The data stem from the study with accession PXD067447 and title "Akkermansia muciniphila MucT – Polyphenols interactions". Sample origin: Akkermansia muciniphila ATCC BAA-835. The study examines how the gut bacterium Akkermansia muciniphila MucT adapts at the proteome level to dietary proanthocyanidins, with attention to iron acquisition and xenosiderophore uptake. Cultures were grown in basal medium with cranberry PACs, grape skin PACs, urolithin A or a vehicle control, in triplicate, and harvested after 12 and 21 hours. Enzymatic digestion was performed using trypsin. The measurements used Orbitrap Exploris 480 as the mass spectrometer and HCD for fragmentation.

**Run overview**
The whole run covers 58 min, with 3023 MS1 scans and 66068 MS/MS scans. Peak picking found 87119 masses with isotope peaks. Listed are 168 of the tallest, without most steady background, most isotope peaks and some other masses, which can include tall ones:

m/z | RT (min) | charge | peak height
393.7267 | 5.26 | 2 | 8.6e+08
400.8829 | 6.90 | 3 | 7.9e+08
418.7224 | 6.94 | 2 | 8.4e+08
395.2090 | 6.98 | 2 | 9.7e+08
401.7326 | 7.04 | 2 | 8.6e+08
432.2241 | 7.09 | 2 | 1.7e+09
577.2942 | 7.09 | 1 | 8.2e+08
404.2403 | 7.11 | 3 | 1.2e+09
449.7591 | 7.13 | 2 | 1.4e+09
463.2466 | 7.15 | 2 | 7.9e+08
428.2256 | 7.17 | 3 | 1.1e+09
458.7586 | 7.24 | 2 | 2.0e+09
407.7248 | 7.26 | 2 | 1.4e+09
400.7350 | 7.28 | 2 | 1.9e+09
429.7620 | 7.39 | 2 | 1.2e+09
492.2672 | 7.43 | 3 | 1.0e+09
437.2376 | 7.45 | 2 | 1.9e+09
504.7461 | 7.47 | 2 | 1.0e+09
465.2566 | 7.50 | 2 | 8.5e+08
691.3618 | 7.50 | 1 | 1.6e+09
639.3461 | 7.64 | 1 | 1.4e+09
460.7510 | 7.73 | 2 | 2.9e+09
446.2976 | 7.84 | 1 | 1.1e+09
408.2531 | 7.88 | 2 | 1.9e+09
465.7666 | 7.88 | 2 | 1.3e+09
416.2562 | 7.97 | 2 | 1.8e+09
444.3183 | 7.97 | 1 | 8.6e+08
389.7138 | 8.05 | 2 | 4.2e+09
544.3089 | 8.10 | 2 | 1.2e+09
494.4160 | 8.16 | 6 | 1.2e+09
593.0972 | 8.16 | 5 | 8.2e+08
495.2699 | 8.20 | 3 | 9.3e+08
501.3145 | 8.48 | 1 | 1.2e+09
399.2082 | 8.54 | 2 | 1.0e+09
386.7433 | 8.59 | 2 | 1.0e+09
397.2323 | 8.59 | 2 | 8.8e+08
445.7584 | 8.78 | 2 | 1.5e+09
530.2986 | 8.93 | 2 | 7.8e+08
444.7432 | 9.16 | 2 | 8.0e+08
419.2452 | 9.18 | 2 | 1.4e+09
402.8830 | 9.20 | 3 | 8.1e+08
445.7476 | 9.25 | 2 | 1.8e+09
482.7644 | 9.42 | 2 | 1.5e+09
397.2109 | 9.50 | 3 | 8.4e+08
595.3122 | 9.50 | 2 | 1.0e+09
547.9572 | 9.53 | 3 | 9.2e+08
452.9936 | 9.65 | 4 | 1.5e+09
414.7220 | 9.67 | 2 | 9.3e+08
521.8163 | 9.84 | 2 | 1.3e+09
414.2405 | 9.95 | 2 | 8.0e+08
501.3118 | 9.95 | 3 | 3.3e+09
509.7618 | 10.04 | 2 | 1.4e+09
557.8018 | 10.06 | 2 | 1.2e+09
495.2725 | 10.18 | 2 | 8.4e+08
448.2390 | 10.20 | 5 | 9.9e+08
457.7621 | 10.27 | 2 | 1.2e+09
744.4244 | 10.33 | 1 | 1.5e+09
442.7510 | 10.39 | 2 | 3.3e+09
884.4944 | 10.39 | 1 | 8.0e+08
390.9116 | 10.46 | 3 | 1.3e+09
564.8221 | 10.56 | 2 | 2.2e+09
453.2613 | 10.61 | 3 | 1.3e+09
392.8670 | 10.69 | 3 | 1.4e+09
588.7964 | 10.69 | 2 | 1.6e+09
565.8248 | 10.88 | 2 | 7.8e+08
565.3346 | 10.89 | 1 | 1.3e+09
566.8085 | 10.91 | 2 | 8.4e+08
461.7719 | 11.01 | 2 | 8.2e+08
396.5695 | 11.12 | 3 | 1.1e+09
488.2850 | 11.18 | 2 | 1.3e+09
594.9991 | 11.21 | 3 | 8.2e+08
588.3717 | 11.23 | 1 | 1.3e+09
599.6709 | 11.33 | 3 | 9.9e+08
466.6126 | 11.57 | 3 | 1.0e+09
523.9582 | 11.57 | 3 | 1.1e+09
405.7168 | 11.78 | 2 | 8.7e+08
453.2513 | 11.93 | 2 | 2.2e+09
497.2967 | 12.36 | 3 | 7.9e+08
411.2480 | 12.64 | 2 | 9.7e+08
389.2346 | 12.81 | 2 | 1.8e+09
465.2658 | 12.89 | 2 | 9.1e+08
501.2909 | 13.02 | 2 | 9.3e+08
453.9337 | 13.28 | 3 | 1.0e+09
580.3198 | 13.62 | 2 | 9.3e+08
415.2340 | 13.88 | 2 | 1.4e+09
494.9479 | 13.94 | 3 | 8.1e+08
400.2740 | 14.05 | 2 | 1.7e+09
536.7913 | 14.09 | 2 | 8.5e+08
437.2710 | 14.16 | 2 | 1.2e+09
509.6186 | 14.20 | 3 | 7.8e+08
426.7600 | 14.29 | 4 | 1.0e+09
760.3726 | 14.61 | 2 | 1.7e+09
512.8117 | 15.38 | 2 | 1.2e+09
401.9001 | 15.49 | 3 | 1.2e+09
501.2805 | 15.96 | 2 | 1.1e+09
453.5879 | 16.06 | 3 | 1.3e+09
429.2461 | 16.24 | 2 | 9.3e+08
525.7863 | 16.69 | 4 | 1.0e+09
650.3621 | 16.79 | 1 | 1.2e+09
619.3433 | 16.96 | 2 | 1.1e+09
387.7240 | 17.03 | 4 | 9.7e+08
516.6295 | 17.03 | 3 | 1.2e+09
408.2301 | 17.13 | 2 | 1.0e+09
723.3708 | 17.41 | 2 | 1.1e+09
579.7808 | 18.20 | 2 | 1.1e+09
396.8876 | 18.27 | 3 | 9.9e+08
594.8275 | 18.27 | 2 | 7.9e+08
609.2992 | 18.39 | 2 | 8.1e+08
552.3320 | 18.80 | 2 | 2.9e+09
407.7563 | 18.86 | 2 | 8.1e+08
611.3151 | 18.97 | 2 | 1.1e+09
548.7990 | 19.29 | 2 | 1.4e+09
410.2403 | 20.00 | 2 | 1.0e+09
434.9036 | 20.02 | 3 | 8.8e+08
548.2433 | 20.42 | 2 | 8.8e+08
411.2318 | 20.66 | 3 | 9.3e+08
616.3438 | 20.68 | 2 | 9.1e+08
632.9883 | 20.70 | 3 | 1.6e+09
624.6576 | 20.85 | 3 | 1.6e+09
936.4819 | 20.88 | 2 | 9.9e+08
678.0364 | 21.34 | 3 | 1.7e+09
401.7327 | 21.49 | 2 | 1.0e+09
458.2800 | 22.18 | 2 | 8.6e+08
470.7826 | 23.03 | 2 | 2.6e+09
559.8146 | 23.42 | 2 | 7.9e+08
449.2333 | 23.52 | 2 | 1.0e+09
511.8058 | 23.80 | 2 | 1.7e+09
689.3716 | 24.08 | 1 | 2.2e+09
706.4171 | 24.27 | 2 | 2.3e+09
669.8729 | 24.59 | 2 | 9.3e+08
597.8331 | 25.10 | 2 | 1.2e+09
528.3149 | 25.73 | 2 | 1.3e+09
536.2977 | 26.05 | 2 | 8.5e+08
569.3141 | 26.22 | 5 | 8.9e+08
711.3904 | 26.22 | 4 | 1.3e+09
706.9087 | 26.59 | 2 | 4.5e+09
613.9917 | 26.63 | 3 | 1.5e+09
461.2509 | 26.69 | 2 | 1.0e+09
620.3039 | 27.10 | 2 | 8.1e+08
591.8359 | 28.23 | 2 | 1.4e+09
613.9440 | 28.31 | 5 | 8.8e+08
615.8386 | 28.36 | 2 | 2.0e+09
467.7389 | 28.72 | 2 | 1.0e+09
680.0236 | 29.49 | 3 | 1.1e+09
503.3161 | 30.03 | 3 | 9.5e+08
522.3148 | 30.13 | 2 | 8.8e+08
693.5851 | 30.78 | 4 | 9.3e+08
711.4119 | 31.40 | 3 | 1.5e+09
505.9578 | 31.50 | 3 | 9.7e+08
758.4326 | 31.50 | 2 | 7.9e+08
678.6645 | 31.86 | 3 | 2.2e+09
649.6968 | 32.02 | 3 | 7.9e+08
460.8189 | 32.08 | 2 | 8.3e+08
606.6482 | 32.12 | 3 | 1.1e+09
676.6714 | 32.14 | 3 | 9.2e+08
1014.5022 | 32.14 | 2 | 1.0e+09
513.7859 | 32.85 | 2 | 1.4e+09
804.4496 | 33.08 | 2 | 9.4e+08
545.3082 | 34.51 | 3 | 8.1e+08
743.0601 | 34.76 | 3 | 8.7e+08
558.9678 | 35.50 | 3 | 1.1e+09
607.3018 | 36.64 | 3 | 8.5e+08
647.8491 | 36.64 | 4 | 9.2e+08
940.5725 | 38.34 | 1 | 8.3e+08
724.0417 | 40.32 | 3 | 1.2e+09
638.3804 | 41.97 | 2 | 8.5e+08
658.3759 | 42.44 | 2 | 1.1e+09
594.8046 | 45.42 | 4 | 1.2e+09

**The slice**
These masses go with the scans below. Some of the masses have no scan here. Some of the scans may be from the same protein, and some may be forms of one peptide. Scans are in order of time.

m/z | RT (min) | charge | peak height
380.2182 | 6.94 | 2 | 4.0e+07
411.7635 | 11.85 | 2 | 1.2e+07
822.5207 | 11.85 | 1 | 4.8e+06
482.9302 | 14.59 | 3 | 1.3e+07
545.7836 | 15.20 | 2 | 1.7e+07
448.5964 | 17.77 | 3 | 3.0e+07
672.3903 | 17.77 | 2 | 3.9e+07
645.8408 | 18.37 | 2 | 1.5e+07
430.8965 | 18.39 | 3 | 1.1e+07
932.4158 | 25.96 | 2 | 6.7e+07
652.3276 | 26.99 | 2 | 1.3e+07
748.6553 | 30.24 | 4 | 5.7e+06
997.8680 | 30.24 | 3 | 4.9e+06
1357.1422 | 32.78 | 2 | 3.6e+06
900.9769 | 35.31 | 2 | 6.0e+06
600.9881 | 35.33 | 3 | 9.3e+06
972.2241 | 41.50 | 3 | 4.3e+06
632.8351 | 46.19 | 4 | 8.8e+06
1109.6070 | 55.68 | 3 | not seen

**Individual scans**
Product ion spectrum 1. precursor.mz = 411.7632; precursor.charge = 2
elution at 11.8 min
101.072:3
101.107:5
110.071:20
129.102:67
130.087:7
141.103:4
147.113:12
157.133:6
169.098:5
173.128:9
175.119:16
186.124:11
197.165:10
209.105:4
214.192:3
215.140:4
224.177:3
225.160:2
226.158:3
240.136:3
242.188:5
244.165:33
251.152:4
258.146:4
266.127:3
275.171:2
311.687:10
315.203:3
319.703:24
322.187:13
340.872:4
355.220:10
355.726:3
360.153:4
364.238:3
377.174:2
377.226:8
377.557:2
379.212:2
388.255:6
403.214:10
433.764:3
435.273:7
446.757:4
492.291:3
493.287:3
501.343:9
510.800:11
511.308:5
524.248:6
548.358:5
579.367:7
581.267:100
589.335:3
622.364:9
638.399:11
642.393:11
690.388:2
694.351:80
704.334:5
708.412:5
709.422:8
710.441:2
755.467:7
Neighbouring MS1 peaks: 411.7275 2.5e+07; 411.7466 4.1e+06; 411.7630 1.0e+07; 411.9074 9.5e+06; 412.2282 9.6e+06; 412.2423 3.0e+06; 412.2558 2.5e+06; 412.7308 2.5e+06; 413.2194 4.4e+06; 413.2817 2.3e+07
Hits:
1) LAHLLQK, probability 0.99
From: Signal recognition particle-docking protein FtsY (Amuc_0425, B2UNF1)
Peak assignments:
- 101.07: Q immonium
- 101.11: K immonium
- 110.07: H immonium
- 129.10: y1-H2O
- 130.09: y1-NH3
- 147.11: y1
- 157.13: a2
- 258.15: y2-NH3
- 275.17: y2
- 319.70: y5++
- 322.19: b3
- 355.22: y6++
- 388.26: y3
- 435.27: b4
- 492.29: int HLLQ
- 501.34: y4
- 548.36: b5
- 638.40: y5

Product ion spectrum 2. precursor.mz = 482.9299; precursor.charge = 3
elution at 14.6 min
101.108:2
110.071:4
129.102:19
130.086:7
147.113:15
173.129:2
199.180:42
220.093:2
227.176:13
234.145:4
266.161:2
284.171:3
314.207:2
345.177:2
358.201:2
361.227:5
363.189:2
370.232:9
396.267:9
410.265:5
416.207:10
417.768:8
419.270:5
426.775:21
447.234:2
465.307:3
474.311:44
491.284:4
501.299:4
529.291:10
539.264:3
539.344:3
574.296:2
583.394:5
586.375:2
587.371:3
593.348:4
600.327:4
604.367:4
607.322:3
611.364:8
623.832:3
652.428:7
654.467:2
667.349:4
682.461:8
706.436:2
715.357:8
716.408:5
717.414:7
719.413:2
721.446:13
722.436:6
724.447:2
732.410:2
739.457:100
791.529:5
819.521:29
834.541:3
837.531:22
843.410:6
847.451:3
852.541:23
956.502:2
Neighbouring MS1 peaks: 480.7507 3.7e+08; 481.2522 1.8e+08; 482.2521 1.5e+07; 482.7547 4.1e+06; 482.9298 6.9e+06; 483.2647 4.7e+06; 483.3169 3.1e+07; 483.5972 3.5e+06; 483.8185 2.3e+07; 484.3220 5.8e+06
Hits:
1) RAMGIADQLKESK, probability 0.99
From: Signal recognition particle-docking protein FtsY (Amuc_0425, B2UNF1)
Peak assignments:
- 101.11: K immonium
- 129.10: y1-H2O
- 130.09: y1-NH3
- 147.11: y1
- 234.15: y2
- 345.18: y3-H2O
- 358.20: y6-NH3++
- 363.19: y3
- 416.21: b4
- 491.28: y4
- 501.30: a5
- 529.29: b5
- 600.33: b6
- 604.37: y5
- 607.32: b11++
- 715.36: b7
- 843.41: b8
- 847.45: y7
- 956.50: b9
Apparently also in the isolation window: LLSLRVHK/2 at m/z 483.32, with b2 227.18, y2 284.17, b3 314.21, y4 539.34, b5 583.39, y5 652.43, b6 682.46, y6 739.46, b7 819.52, y7 852.54

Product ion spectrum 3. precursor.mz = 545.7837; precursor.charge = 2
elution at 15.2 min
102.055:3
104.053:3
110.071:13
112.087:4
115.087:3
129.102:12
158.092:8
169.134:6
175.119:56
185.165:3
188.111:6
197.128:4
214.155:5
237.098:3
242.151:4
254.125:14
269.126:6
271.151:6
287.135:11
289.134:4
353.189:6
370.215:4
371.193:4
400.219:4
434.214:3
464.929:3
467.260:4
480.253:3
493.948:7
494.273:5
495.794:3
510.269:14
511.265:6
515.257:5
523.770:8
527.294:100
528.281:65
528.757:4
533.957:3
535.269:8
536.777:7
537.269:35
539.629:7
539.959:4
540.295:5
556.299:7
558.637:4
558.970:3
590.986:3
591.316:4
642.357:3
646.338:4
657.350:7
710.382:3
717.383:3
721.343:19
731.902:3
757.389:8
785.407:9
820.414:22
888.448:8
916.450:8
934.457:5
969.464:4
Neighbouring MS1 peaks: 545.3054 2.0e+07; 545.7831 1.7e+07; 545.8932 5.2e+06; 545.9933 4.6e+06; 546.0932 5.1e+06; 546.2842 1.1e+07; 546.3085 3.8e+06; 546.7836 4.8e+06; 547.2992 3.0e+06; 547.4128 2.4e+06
Hits:
1) NRVWTQMR, probability 0.99
From: L-fuculokinase (fucK, B2UN37)
Peak assignments:
- 104.05: M immonium
- 112.09: R-NH3 immonium
- 158.09: y1-NH3
- 175.12: y1
- 254.13: b2-NH3
- 271.15: b2
- 289.13: y2-NH3
- 353.19: b3-NH3
- 370.22: b3
- 434.21: y3
- 480.25: y7-NH3++
- 535.27: y4
- 536.78: precursor-H2O++
- 537.27: precursor-NH3++
- 556.30: b4
- 657.35: b5
- 721.34: y5
- 785.41: b6
- 820.41: y6
- 888.45: a7
- 916.45: b7

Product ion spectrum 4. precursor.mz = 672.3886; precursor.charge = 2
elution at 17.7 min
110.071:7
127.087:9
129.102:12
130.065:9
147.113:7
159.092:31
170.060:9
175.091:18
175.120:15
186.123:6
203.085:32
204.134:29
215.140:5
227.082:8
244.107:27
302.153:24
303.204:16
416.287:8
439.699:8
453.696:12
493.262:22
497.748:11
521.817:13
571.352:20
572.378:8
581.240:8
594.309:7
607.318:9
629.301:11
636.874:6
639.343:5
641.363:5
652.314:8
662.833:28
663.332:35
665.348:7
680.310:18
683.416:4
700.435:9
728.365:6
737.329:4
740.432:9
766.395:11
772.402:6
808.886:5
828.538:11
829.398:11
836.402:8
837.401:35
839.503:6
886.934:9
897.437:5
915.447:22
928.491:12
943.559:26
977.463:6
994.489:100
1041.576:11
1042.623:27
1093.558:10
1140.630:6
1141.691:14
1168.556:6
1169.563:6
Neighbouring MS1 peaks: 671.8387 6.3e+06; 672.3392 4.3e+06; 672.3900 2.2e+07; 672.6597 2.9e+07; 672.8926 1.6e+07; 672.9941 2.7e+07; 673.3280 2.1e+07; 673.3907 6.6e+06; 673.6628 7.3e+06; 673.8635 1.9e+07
Hits:
1) AMVVDKQGVIVGK, probability 0.99
From: L-fuculokinase (fucK, B2UN37)
Peak assignments:
- 129.10: y1-H2O
- 147.11: y1
- 175.09: a2
- 186.12: y2-H2O
- 203.09: b2
- 204.13: y2
- 302.15: b3
- 303.20: y3
- 416.29: y4
- 521.82: y10++
- 571.35: y11++
- 572.38: y6
- 636.87: y12++
- 683.42: y7-NH3
- 700.44: y7
- 772.40: b7
- 828.54: y8
- 928.49: b9
- 943.56: y9
- 1041.58: b10
- 1042.62: y10
- 1141.69: y11

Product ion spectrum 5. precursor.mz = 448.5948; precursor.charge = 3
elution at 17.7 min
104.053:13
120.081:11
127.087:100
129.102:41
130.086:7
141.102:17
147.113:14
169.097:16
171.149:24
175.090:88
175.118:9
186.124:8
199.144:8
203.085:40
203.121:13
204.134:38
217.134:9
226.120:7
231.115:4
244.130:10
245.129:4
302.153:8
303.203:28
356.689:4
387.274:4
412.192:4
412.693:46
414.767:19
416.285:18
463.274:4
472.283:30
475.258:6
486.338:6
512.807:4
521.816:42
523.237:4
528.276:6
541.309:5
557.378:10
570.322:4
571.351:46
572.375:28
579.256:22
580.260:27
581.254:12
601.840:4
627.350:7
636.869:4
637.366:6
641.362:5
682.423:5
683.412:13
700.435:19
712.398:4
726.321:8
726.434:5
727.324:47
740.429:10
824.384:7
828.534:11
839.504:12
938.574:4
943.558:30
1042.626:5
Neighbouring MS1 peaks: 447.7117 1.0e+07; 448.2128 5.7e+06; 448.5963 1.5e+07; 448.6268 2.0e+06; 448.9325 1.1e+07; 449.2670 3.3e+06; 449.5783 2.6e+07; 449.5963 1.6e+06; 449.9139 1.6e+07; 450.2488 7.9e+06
Same neutral mass as scan 4, in a different charge state and at about the same time. Recurring here: that scan's y6, y7, y8, y9, y10, y10++, y11++ and y12++.
Hits:
1) AMVVDKQGVIVGK, probability 0.99
From: L-fuculokinase (fucK, B2UN37)
Peak assignments:
- 104.05: M immonium
- 129.10: y1-H2O
- 130.09: y1-NH3
- 147.11: y1
- 171.15: int VV-CO
- 175.09: a2
- 186.12: y2-H2O
- 199.14: int VV
- 203.09: b2
- 203.12: int MV-CO
- 204.13: y2
- 231.12: int MV
- 244.13: int DK
- 302.15: b3
- 303.20: y3
- 414.77: y8++
- 416.29: y4
- 463.27: y9-H2O++
- 472.28: y9++
- 512.81: y10-H2O++
- 521.82: y10++
- 571.35: y11++
- 572.38: y6
- 636.87: y12++
- 637.37: y12++ isotope
- 683.41: y7-NH3
- 700.44: y7
- 828.53: y8
- 943.56: y9
- 1042.63: y10

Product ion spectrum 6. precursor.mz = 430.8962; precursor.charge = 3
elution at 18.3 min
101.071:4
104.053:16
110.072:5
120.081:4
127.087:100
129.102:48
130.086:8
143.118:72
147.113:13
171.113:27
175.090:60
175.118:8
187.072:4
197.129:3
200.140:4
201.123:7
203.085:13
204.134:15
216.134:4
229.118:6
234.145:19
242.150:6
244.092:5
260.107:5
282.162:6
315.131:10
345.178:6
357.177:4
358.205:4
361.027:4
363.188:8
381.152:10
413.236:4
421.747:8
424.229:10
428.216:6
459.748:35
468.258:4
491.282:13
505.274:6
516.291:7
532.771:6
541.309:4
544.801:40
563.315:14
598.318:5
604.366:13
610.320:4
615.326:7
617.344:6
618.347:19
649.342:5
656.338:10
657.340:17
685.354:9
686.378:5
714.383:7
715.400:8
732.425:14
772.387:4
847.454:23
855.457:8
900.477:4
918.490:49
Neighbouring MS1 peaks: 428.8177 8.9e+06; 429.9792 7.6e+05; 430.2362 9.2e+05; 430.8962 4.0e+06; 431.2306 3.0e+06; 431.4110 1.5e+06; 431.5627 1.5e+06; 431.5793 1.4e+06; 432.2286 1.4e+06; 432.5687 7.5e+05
Compared with scan 2, the neutral mass is about 156.10 Da lighter. Shared peaks include that scan's y1, y2, y3, y4, y5 and y7. Shifted by that mass: scan 2's b4 to 260.11 (b3 here).
Hits:
1) AMGIADQLKESK, probability 0.99
From: Signal recognition particle-docking protein FtsY (Amuc_0425, B2UNF1)
Peak assignments:
- 101.07: Q immonium
- 104.05: M immonium
- 129.10: y1-H2O
- 130.09: y1-NH3
- 143.12: int GI-CO
- 147.11: y1
- 171.11: int GI
- 175.09: a2
- 187.07: int AD
- 203.09: b2
- 216.13: y2-H2O
- 234.15: y2
- 242.15: int QL
- 244.09: int DQ
- 260.11: b3
- 315.13: int ADQ
- 345.18: y3-H2O
- 357.18: int DQL
- 358.21: y6-NH3++
- 363.19: y3
- 424.23: y7++
- 428.22: int IADQ
- 459.75: y8++
- 491.28: y4
- 516.29: y9++
- 544.80: y10++
- 604.37: y5
- 610.32: y11++
- 715.40: y6-NH3
- 732.43: y6
- 847.45: y7
- 900.48: y8-H2O
- 918.49: y8

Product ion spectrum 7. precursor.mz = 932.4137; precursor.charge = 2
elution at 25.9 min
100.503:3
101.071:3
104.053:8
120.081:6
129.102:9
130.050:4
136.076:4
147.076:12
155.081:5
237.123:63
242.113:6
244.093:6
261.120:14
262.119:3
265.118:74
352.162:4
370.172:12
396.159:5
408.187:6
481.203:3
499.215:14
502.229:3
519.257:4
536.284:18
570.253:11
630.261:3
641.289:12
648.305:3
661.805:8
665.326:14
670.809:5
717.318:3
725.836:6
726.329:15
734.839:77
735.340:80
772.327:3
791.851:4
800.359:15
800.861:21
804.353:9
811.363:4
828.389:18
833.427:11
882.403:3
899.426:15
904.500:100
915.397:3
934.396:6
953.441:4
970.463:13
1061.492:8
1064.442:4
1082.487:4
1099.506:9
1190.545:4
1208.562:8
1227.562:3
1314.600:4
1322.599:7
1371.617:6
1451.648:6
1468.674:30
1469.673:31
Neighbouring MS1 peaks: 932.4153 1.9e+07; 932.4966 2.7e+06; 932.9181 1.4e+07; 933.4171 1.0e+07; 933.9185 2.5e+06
Hits:
1) TYMPGSQEAAYEKFNQ, probability 0.99
From: L-fuculokinase (fucK, B2UN37)
Peak assignments:
- 101.07: Q immonium
- 104.05: M immonium
- 120.08: F immonium
- 130.05: y1-NH3
- 136.08: Y immonium
- 147.08: y1
- 155.08: int PG
- 237.12: a2
- 242.11: int PGS
- 244.09: y2-NH3
- 261.12: y2
- 262.12: int FN
- 265.12: b2
- 370.17: int PGSQ
- 396.16: b3
- 408.19: y3
- 499.22: int PGSQE
- 519.26: y4-NH3
- 536.28: y4
- 570.25: int PGSQEA
- 648.31: y5-NH3
- 665.33: y5
- 725.84: y13-H2O++
- 726.33: y13-NH3++
- 734.84: y13++
- 735.34: y13++ isotope
- 791.85: y14-NH3++
- 800.36: y14++
- 800.86: y14++ isotope
- 811.36: y6-NH3
- 828.39: y6
- 882.40: y7-NH3
- 899.43: y7
- 953.44: y8-NH3
- 970.46: y8
- 1082.49: y9-NH3
- 1099.51: y9
- 1227.56: y10
- 1314.60: y11
- 1371.62: y12
- 1451.65: y13-NH3
- 1468.67: y13
- 1469.67: y13 isotope

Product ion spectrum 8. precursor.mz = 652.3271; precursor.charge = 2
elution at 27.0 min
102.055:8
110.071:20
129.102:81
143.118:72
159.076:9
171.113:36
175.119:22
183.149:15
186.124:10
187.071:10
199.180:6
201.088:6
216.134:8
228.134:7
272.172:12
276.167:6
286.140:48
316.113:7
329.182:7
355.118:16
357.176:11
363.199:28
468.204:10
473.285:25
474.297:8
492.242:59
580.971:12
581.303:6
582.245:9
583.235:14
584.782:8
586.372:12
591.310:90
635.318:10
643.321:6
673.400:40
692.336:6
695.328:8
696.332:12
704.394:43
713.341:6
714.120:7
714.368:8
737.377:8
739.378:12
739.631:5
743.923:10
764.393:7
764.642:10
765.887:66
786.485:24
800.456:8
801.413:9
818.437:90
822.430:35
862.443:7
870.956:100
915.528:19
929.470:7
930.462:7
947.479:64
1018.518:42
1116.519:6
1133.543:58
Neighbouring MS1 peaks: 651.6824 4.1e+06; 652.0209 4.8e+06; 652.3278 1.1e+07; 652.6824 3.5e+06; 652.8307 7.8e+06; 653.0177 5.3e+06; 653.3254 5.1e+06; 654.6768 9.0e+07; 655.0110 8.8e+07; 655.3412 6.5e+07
Hits:
1) GLDAENLVESTR, probability 0.99
From: Signal recognition particle-docking protein FtsY (Amuc_0425, B2UNF1)
Peak assignments:
- 102.06: E immonium
- 143.12: a2
- 159.08: int DA-CO
- 171.11: b2
- 175.12: y1
- 187.07: int DA
- 201.09: int AE
- 228.13: int NL
- 276.17: y2
- 286.14: b3
- 316.11: int DAE
- 329.18: a4
- 357.18: b4
- 363.20: y3
- 492.24: y4
- 583.24: b6-NH3
- 591.31: y5
- 643.32: precursor-H2O++
- 704.39: y6
- 713.34: b7
- 801.41: y7-NH3
- 818.44: y7
- 929.47: y8-H2O
- 930.46: y8-NH3
- 947.48: y8
- 1018.52: y9
- 1116.52: y10-NH3
- 1133.54: y10
Apparently also in the isolation window: NCHINIGTGKEISIGGLAR/3 at m/z 651.68, with b3 355.12, b4 468.20, y5 473.29, b5 582.25, y7 673.40, b6 695.33, y8 786.49, y9 915.53

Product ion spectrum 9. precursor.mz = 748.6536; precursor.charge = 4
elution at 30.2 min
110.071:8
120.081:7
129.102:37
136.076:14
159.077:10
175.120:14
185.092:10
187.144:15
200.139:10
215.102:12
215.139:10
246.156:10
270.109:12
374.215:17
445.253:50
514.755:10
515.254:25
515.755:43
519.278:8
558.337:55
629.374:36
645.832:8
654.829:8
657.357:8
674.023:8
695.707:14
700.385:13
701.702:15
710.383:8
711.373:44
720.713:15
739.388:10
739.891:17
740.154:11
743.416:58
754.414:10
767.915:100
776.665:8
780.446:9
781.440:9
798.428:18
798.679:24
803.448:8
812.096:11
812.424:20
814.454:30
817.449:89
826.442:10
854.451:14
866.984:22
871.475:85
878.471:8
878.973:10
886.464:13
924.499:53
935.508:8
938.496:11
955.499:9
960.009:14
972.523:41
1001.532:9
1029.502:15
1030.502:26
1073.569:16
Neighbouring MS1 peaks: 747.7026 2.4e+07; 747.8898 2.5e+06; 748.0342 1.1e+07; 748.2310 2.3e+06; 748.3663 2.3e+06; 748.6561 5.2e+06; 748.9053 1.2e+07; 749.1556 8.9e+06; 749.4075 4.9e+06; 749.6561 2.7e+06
Hits:
1) TLAKQDASAPHSTLLVVDATTGANALAQAR, probability 0.99
From: Signal recognition particle-docking protein FtsY (Amuc_0425, B2UNF1)
Peak assignments:
- 110.07: H immonium
- 159.08: int AS
- 175.12: y1
- 187.14: a2
- 200.14: int AK
- 215.10: int VD
- 215.14: b2
- 246.16: y2
- 374.22: y3
- 445.25: y4
- 558.34: y5
- 629.37: y6
- 645.83: b13-H2O++
- 654.83: b13++
- 657.36: b6
- 674.02: b20+++
- 710.38: b7-H2O
- 711.37: b14++
- 743.42: y7
- 767.92: b15++
- 812.10: b25+++
- 812.42: b25+++ isotope
- 814.45: y8
- 817.45: b16++
- 854.45: y9-NH3
- 866.98: b17++
- 871.48: y9
- 886.46: b9
- 924.50: b18++
- 955.50: y10-NH3
- 960.01: b19++
- 972.52: y10
- 1001.53: b20-H2O++
- 1073.57: y11

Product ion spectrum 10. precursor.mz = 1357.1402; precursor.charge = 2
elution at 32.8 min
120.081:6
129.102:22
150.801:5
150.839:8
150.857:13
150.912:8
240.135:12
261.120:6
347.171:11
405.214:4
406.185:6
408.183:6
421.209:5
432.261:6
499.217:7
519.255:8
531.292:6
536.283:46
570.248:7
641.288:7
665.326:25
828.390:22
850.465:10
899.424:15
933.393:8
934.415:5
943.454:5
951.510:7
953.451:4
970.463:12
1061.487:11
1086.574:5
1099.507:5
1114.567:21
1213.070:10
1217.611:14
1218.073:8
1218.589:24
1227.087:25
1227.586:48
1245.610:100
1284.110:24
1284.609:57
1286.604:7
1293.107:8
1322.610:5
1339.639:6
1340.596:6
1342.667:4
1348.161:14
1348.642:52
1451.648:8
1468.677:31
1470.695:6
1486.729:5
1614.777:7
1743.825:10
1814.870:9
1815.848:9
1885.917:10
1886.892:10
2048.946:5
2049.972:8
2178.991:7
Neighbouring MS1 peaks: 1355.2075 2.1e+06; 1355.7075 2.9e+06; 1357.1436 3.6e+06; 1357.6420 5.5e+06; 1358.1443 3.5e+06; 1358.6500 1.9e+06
Compared with scan 7, this peptide measures about 849.45 Da heavier. Recurring here: that scan's y4, y5, y6, y7, y8, y9, y10 and y13. Shifted by that mass: scan 7's b2 to 1114.57 (b10 here), b3 to 1245.61 (b11 here).
Hits:
1) AAFGIAYRTYMPGSQEAAYEKFNQ, probability 0.99
From: L-fuculokinase (fucK, B2UN37)
Peak assignments:
- 120.08: F immonium
- 261.12: y2
- 347.17: b4
- 405.21: int EKF
- 408.18: y3
- 421.21: int YEK
- 499.22: int PGSQE
- 519.26: y4-NH3
- 531.29: b6
- 536.28: y4
- 665.33: y5
- 828.39: y6
- 850.47: b8
- 899.42: y7
- 943.45: b18++
- 951.51: b9
- 953.45: y8-NH3
- 970.46: y8
- 1086.57: a10
- 1099.51: y9
- 1114.57: b10
- 1217.61: a11
- 1218.07: b22-H2O++
- 1218.59: b22-NH3++
- 1227.09: b22++
- 1227.59: y10
- 1245.61: b11
- 1284.11: b23++
- 1284.61: b23++ isotope
- 1342.67: b12
- 1348.64: precursor-NH3++
- 1451.65: y13-NH3
- 1468.68: y13
- 1486.73: b14
- 1614.78: b15
- 1743.83: b16
- 1814.87: b17
- 1885.92: b18
- 2048.95: b19

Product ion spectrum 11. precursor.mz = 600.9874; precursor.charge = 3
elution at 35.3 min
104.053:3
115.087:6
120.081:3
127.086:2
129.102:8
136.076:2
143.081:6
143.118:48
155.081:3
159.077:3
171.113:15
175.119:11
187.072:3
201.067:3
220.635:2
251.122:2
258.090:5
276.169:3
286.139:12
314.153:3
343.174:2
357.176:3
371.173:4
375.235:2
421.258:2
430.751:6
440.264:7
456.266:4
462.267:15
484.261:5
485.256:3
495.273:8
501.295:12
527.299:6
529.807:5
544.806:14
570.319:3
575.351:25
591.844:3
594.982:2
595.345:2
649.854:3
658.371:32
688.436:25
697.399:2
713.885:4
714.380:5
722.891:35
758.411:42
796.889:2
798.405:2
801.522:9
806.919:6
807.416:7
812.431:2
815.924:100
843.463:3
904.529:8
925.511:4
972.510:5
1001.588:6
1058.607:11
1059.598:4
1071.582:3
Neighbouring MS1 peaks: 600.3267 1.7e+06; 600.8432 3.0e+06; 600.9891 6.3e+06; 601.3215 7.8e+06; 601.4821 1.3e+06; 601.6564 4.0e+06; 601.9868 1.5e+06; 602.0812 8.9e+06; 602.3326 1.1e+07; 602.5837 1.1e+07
Compared with scan 8, this peptide measures about 497.30 Da heavier. Shared peaks include that scan's b2, b3, b4 and y1.
Hits:
1) GLDAENLVESTREVLR, probability 0.99
From: Signal recognition particle-docking protein FtsY (Amuc_0425, B2UNF1)
Peak assignments:
- 143.12: a2
- 159.08: int DA-CO
- 171.11: b2
- 175.12: y1
- 187.07: int DA
- 286.14: b3
- 357.18: b4
- 430.75: y7++
- 495.27: y8++
- 544.81: y9++
- 594.98: precursor-H2O+++
- 649.85: y11-NH3++
- 658.37: y11++
- 713.89: y12-H2O++
- 714.38: y12-NH3++
- 722.89: y12++
- 758.41: y13++
- 806.92: y14-H2O++
- 807.42: y14-NH3++
- 815.92: y14++
- 843.46: y7-NH3
- 972.51: y8-NH3
- 1071.58: y9-NH3
Apparently also in the isolation window: AAGPCLLLSVTR/2 at m/z 600.84, with b2 143.08, y2 276.17, y3 375.24, y4 462.27, y5 575.35, y6 688.44, y7 801.52, y8 904.53, y9 1001.59, y10 1058.61

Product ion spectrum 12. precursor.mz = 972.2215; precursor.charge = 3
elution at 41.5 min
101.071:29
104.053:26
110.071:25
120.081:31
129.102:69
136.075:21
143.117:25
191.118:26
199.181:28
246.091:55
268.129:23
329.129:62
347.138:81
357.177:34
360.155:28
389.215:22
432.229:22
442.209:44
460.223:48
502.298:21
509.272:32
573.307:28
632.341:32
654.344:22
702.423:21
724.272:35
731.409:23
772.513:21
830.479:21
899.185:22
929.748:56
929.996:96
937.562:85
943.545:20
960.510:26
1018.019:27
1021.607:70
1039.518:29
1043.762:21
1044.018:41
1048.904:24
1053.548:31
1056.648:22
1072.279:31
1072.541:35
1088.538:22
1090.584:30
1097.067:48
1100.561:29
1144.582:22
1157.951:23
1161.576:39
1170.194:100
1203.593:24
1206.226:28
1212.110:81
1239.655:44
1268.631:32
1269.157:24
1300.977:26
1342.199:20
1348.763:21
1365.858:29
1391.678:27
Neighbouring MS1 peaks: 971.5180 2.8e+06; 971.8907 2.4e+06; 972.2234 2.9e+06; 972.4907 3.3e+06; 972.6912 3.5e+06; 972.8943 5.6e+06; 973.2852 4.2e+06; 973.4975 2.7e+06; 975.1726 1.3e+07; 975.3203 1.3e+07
Hits:
1) AFPSTAPSLPAPPEGKPLVILVVGVNGTGK isolated at M+1, probability 0.90
From: Signal recognition particle-docking protein FtsY (Amuc_0425, B2UNF1)
Peak assignments:
- 120.08: F immonium
- 129.10: y1-H2O
- 191.12: a2
- 357.18: int PSTA
- 509.27: int PPEGK
- 632.34: y7
- 731.41: y8
- 830.48: y9
- 899.19: y28+++
- 937.56: y19++
- 1021.61: y21++
- 1056.65: y11
- 1170.19: b24++
- 1365.86: y14

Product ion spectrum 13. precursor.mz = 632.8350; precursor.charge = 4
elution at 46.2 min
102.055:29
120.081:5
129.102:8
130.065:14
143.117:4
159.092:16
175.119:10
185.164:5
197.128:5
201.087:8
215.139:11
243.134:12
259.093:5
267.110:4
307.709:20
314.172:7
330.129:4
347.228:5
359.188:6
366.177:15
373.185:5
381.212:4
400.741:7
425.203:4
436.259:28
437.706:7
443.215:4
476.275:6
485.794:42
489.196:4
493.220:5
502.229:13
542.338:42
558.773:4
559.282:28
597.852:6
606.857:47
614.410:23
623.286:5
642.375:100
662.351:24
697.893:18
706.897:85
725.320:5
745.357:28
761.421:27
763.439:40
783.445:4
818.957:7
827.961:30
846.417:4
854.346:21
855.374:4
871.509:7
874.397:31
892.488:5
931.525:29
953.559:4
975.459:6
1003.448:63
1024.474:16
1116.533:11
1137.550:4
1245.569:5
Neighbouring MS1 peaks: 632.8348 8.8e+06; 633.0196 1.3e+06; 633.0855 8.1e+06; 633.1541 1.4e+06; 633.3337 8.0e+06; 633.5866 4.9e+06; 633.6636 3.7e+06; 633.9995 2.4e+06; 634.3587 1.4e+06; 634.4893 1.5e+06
Hits:
1) SSRIDWEELEAELVAADIGIRR, probability 0.99
From: Signal recognition particle-docking protein FtsY (Amuc_0425, B2UNF1)
Peak assignments:
- 102.06: E immonium
- 159.09: W immonium
- 175.12: y1
- 201.09: int EA
- 215.14: int EL-CO
- 243.13: int EL
- 259.09: int EE
- 307.71: y5++
- 314.17: int LEA
- 330.13: int EAE
- 373.19: b6++
- 400.74: y7++
- 436.26: y8++
- 437.71: b7++
- 443.22: int ELEA
- 485.79: y9++
- 493.22: b8-H2O++
- 502.23: b8++
- 542.34: y10++
- 558.77: b9++
- 559.28: b5
- 597.85: y11-H2O++
- 606.86: y11++
- 614.41: y5
- 623.29: b10++
- 642.38: y12++
- 697.89: y13-H2O++
- 706.90: y13++
- 745.36: b6
- 763.44: y14++
- 783.45: y7-NH3
- 818.96: y15-H2O++
- 827.96: y15++
- 871.51: y8
- 892.49: y16++
- 953.56: y9-NH3
- 975.46: a8
- 1003.45: b8
- 1116.53: b9
- 1245.57: b10
Apparently also in the isolation window: EHVPFDEIGIVWESIK/3 at m/z 633.33, with b2 267.11, y3 347.23, b3 366.18, y4 476.28, y5 662.35, y6 761.42, y8 931.53, b9 1024.47

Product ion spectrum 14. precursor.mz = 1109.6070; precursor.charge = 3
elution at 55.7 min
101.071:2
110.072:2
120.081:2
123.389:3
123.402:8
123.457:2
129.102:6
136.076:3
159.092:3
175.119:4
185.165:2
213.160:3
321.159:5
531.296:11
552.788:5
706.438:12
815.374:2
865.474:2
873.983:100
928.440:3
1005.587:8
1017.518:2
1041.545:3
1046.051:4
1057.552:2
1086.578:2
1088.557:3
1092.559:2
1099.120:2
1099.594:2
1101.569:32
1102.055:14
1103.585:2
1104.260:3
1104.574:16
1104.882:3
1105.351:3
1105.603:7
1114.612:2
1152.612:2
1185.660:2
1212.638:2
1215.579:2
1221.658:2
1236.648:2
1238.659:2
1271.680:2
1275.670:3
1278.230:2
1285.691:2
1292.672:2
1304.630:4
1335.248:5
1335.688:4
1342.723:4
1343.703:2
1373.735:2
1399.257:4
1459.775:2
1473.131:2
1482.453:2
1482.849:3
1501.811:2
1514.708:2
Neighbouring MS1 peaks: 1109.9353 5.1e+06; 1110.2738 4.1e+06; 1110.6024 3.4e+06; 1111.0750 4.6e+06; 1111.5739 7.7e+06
Hits:
1) VLLAAADTFRAAAVEQLQSWADKLNIPIC[Propionamide]K, probability 0.30
From: Signal recognition particle-docking protein FtsY (Amuc_0425, B2UNF1), if the peptide is right
Peak assignments:
- 101.07: Q immonium
- 120.08: F immonium
- 129.10: y1-H2O
- 159.09: W immonium
- 185.17: a2
- 213.16: b2
- 321.16: y2
- 531.30: y4
- 1099.59: y19++
- 1103.59: precursor-H2O+++
- 1114.61: y9
- 1185.66: y10

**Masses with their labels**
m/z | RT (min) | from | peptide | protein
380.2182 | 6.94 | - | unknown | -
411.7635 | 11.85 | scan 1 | LAHLLQK | Signal recognition particle-docking protein FtsY (B2UNF1)
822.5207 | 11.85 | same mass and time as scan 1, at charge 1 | LAHLLQK | Signal recognition particle-docking protein FtsY (B2UNF1)
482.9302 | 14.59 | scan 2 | RAMGIADQLKESK | Signal recognition particle-docking protein FtsY (B2UNF1)
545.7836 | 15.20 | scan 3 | NRVWTQMR | fucK
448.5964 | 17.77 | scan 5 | AMVVDKQGVIVGK | fucK
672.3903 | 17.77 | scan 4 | AMVVDKQGVIVGK | fucK
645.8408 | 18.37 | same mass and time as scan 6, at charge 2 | AMGIADQLKESK | Signal recognition particle-docking protein FtsY (B2UNF1)
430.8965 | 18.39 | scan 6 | AMGIADQLKESK | Signal recognition particle-docking protein FtsY (B2UNF1)
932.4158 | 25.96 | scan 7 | TYMPGSQEAAYEKFNQ | fucK
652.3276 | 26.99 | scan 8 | GLDAENLVESTR | Signal recognition particle-docking protein FtsY (B2UNF1)
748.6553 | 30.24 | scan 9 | TLAKQDASAPHSTLLVVDATTGANALAQAR | Signal recognition particle-docking protein FtsY (B2UNF1)
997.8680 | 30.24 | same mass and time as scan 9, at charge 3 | TLAKQDASAPHSTLLVVDATTGANALAQAR | Signal recognition particle-docking protein FtsY (B2UNF1)
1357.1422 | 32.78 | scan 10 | AAFGIAYRTYMPGSQEAAYEKFNQ | fucK
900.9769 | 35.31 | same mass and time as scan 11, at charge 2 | GLDAENLVESTREVLR | Signal recognition particle-docking protein FtsY (B2UNF1)
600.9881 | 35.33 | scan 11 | GLDAENLVESTREVLR | Signal recognition particle-docking protein FtsY (B2UNF1)
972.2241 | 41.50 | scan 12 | AFPSTAPSLPAPPEGKPLVILVVGVNGTGK isolated at M+1 | Signal recognition particle-docking protein FtsY (B2UNF1)
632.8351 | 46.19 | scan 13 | SSRIDWEELEAELVAADIGIRR | Signal recognition particle-docking protein FtsY (B2UNF1)
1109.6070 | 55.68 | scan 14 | VLLAAADTFRAAAVEQLQSWADKLNIPIC[Propionamide]K (only a guess) | Signal recognition particle-docking protein FtsY (B2UNF1), if the peptide is right

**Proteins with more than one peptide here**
- Scans 1, 2, 6, 8, 9, 11, 12 and 13: 8 peptides of Signal recognition particle-docking protein FtsY (Amuc_0425, B2UNF1). These scans cover residues 15-64, 66-95, 102-108 and 192-221 of its 282 residues. Scan 14 may belong here too.
- Scans 3, 4, 5, 7 and 10: 4 peptides of L-fuculokinase (fucK, B2UN37). These scans cover residues 15-27, 404-411 and 451-474 of its 474 residues.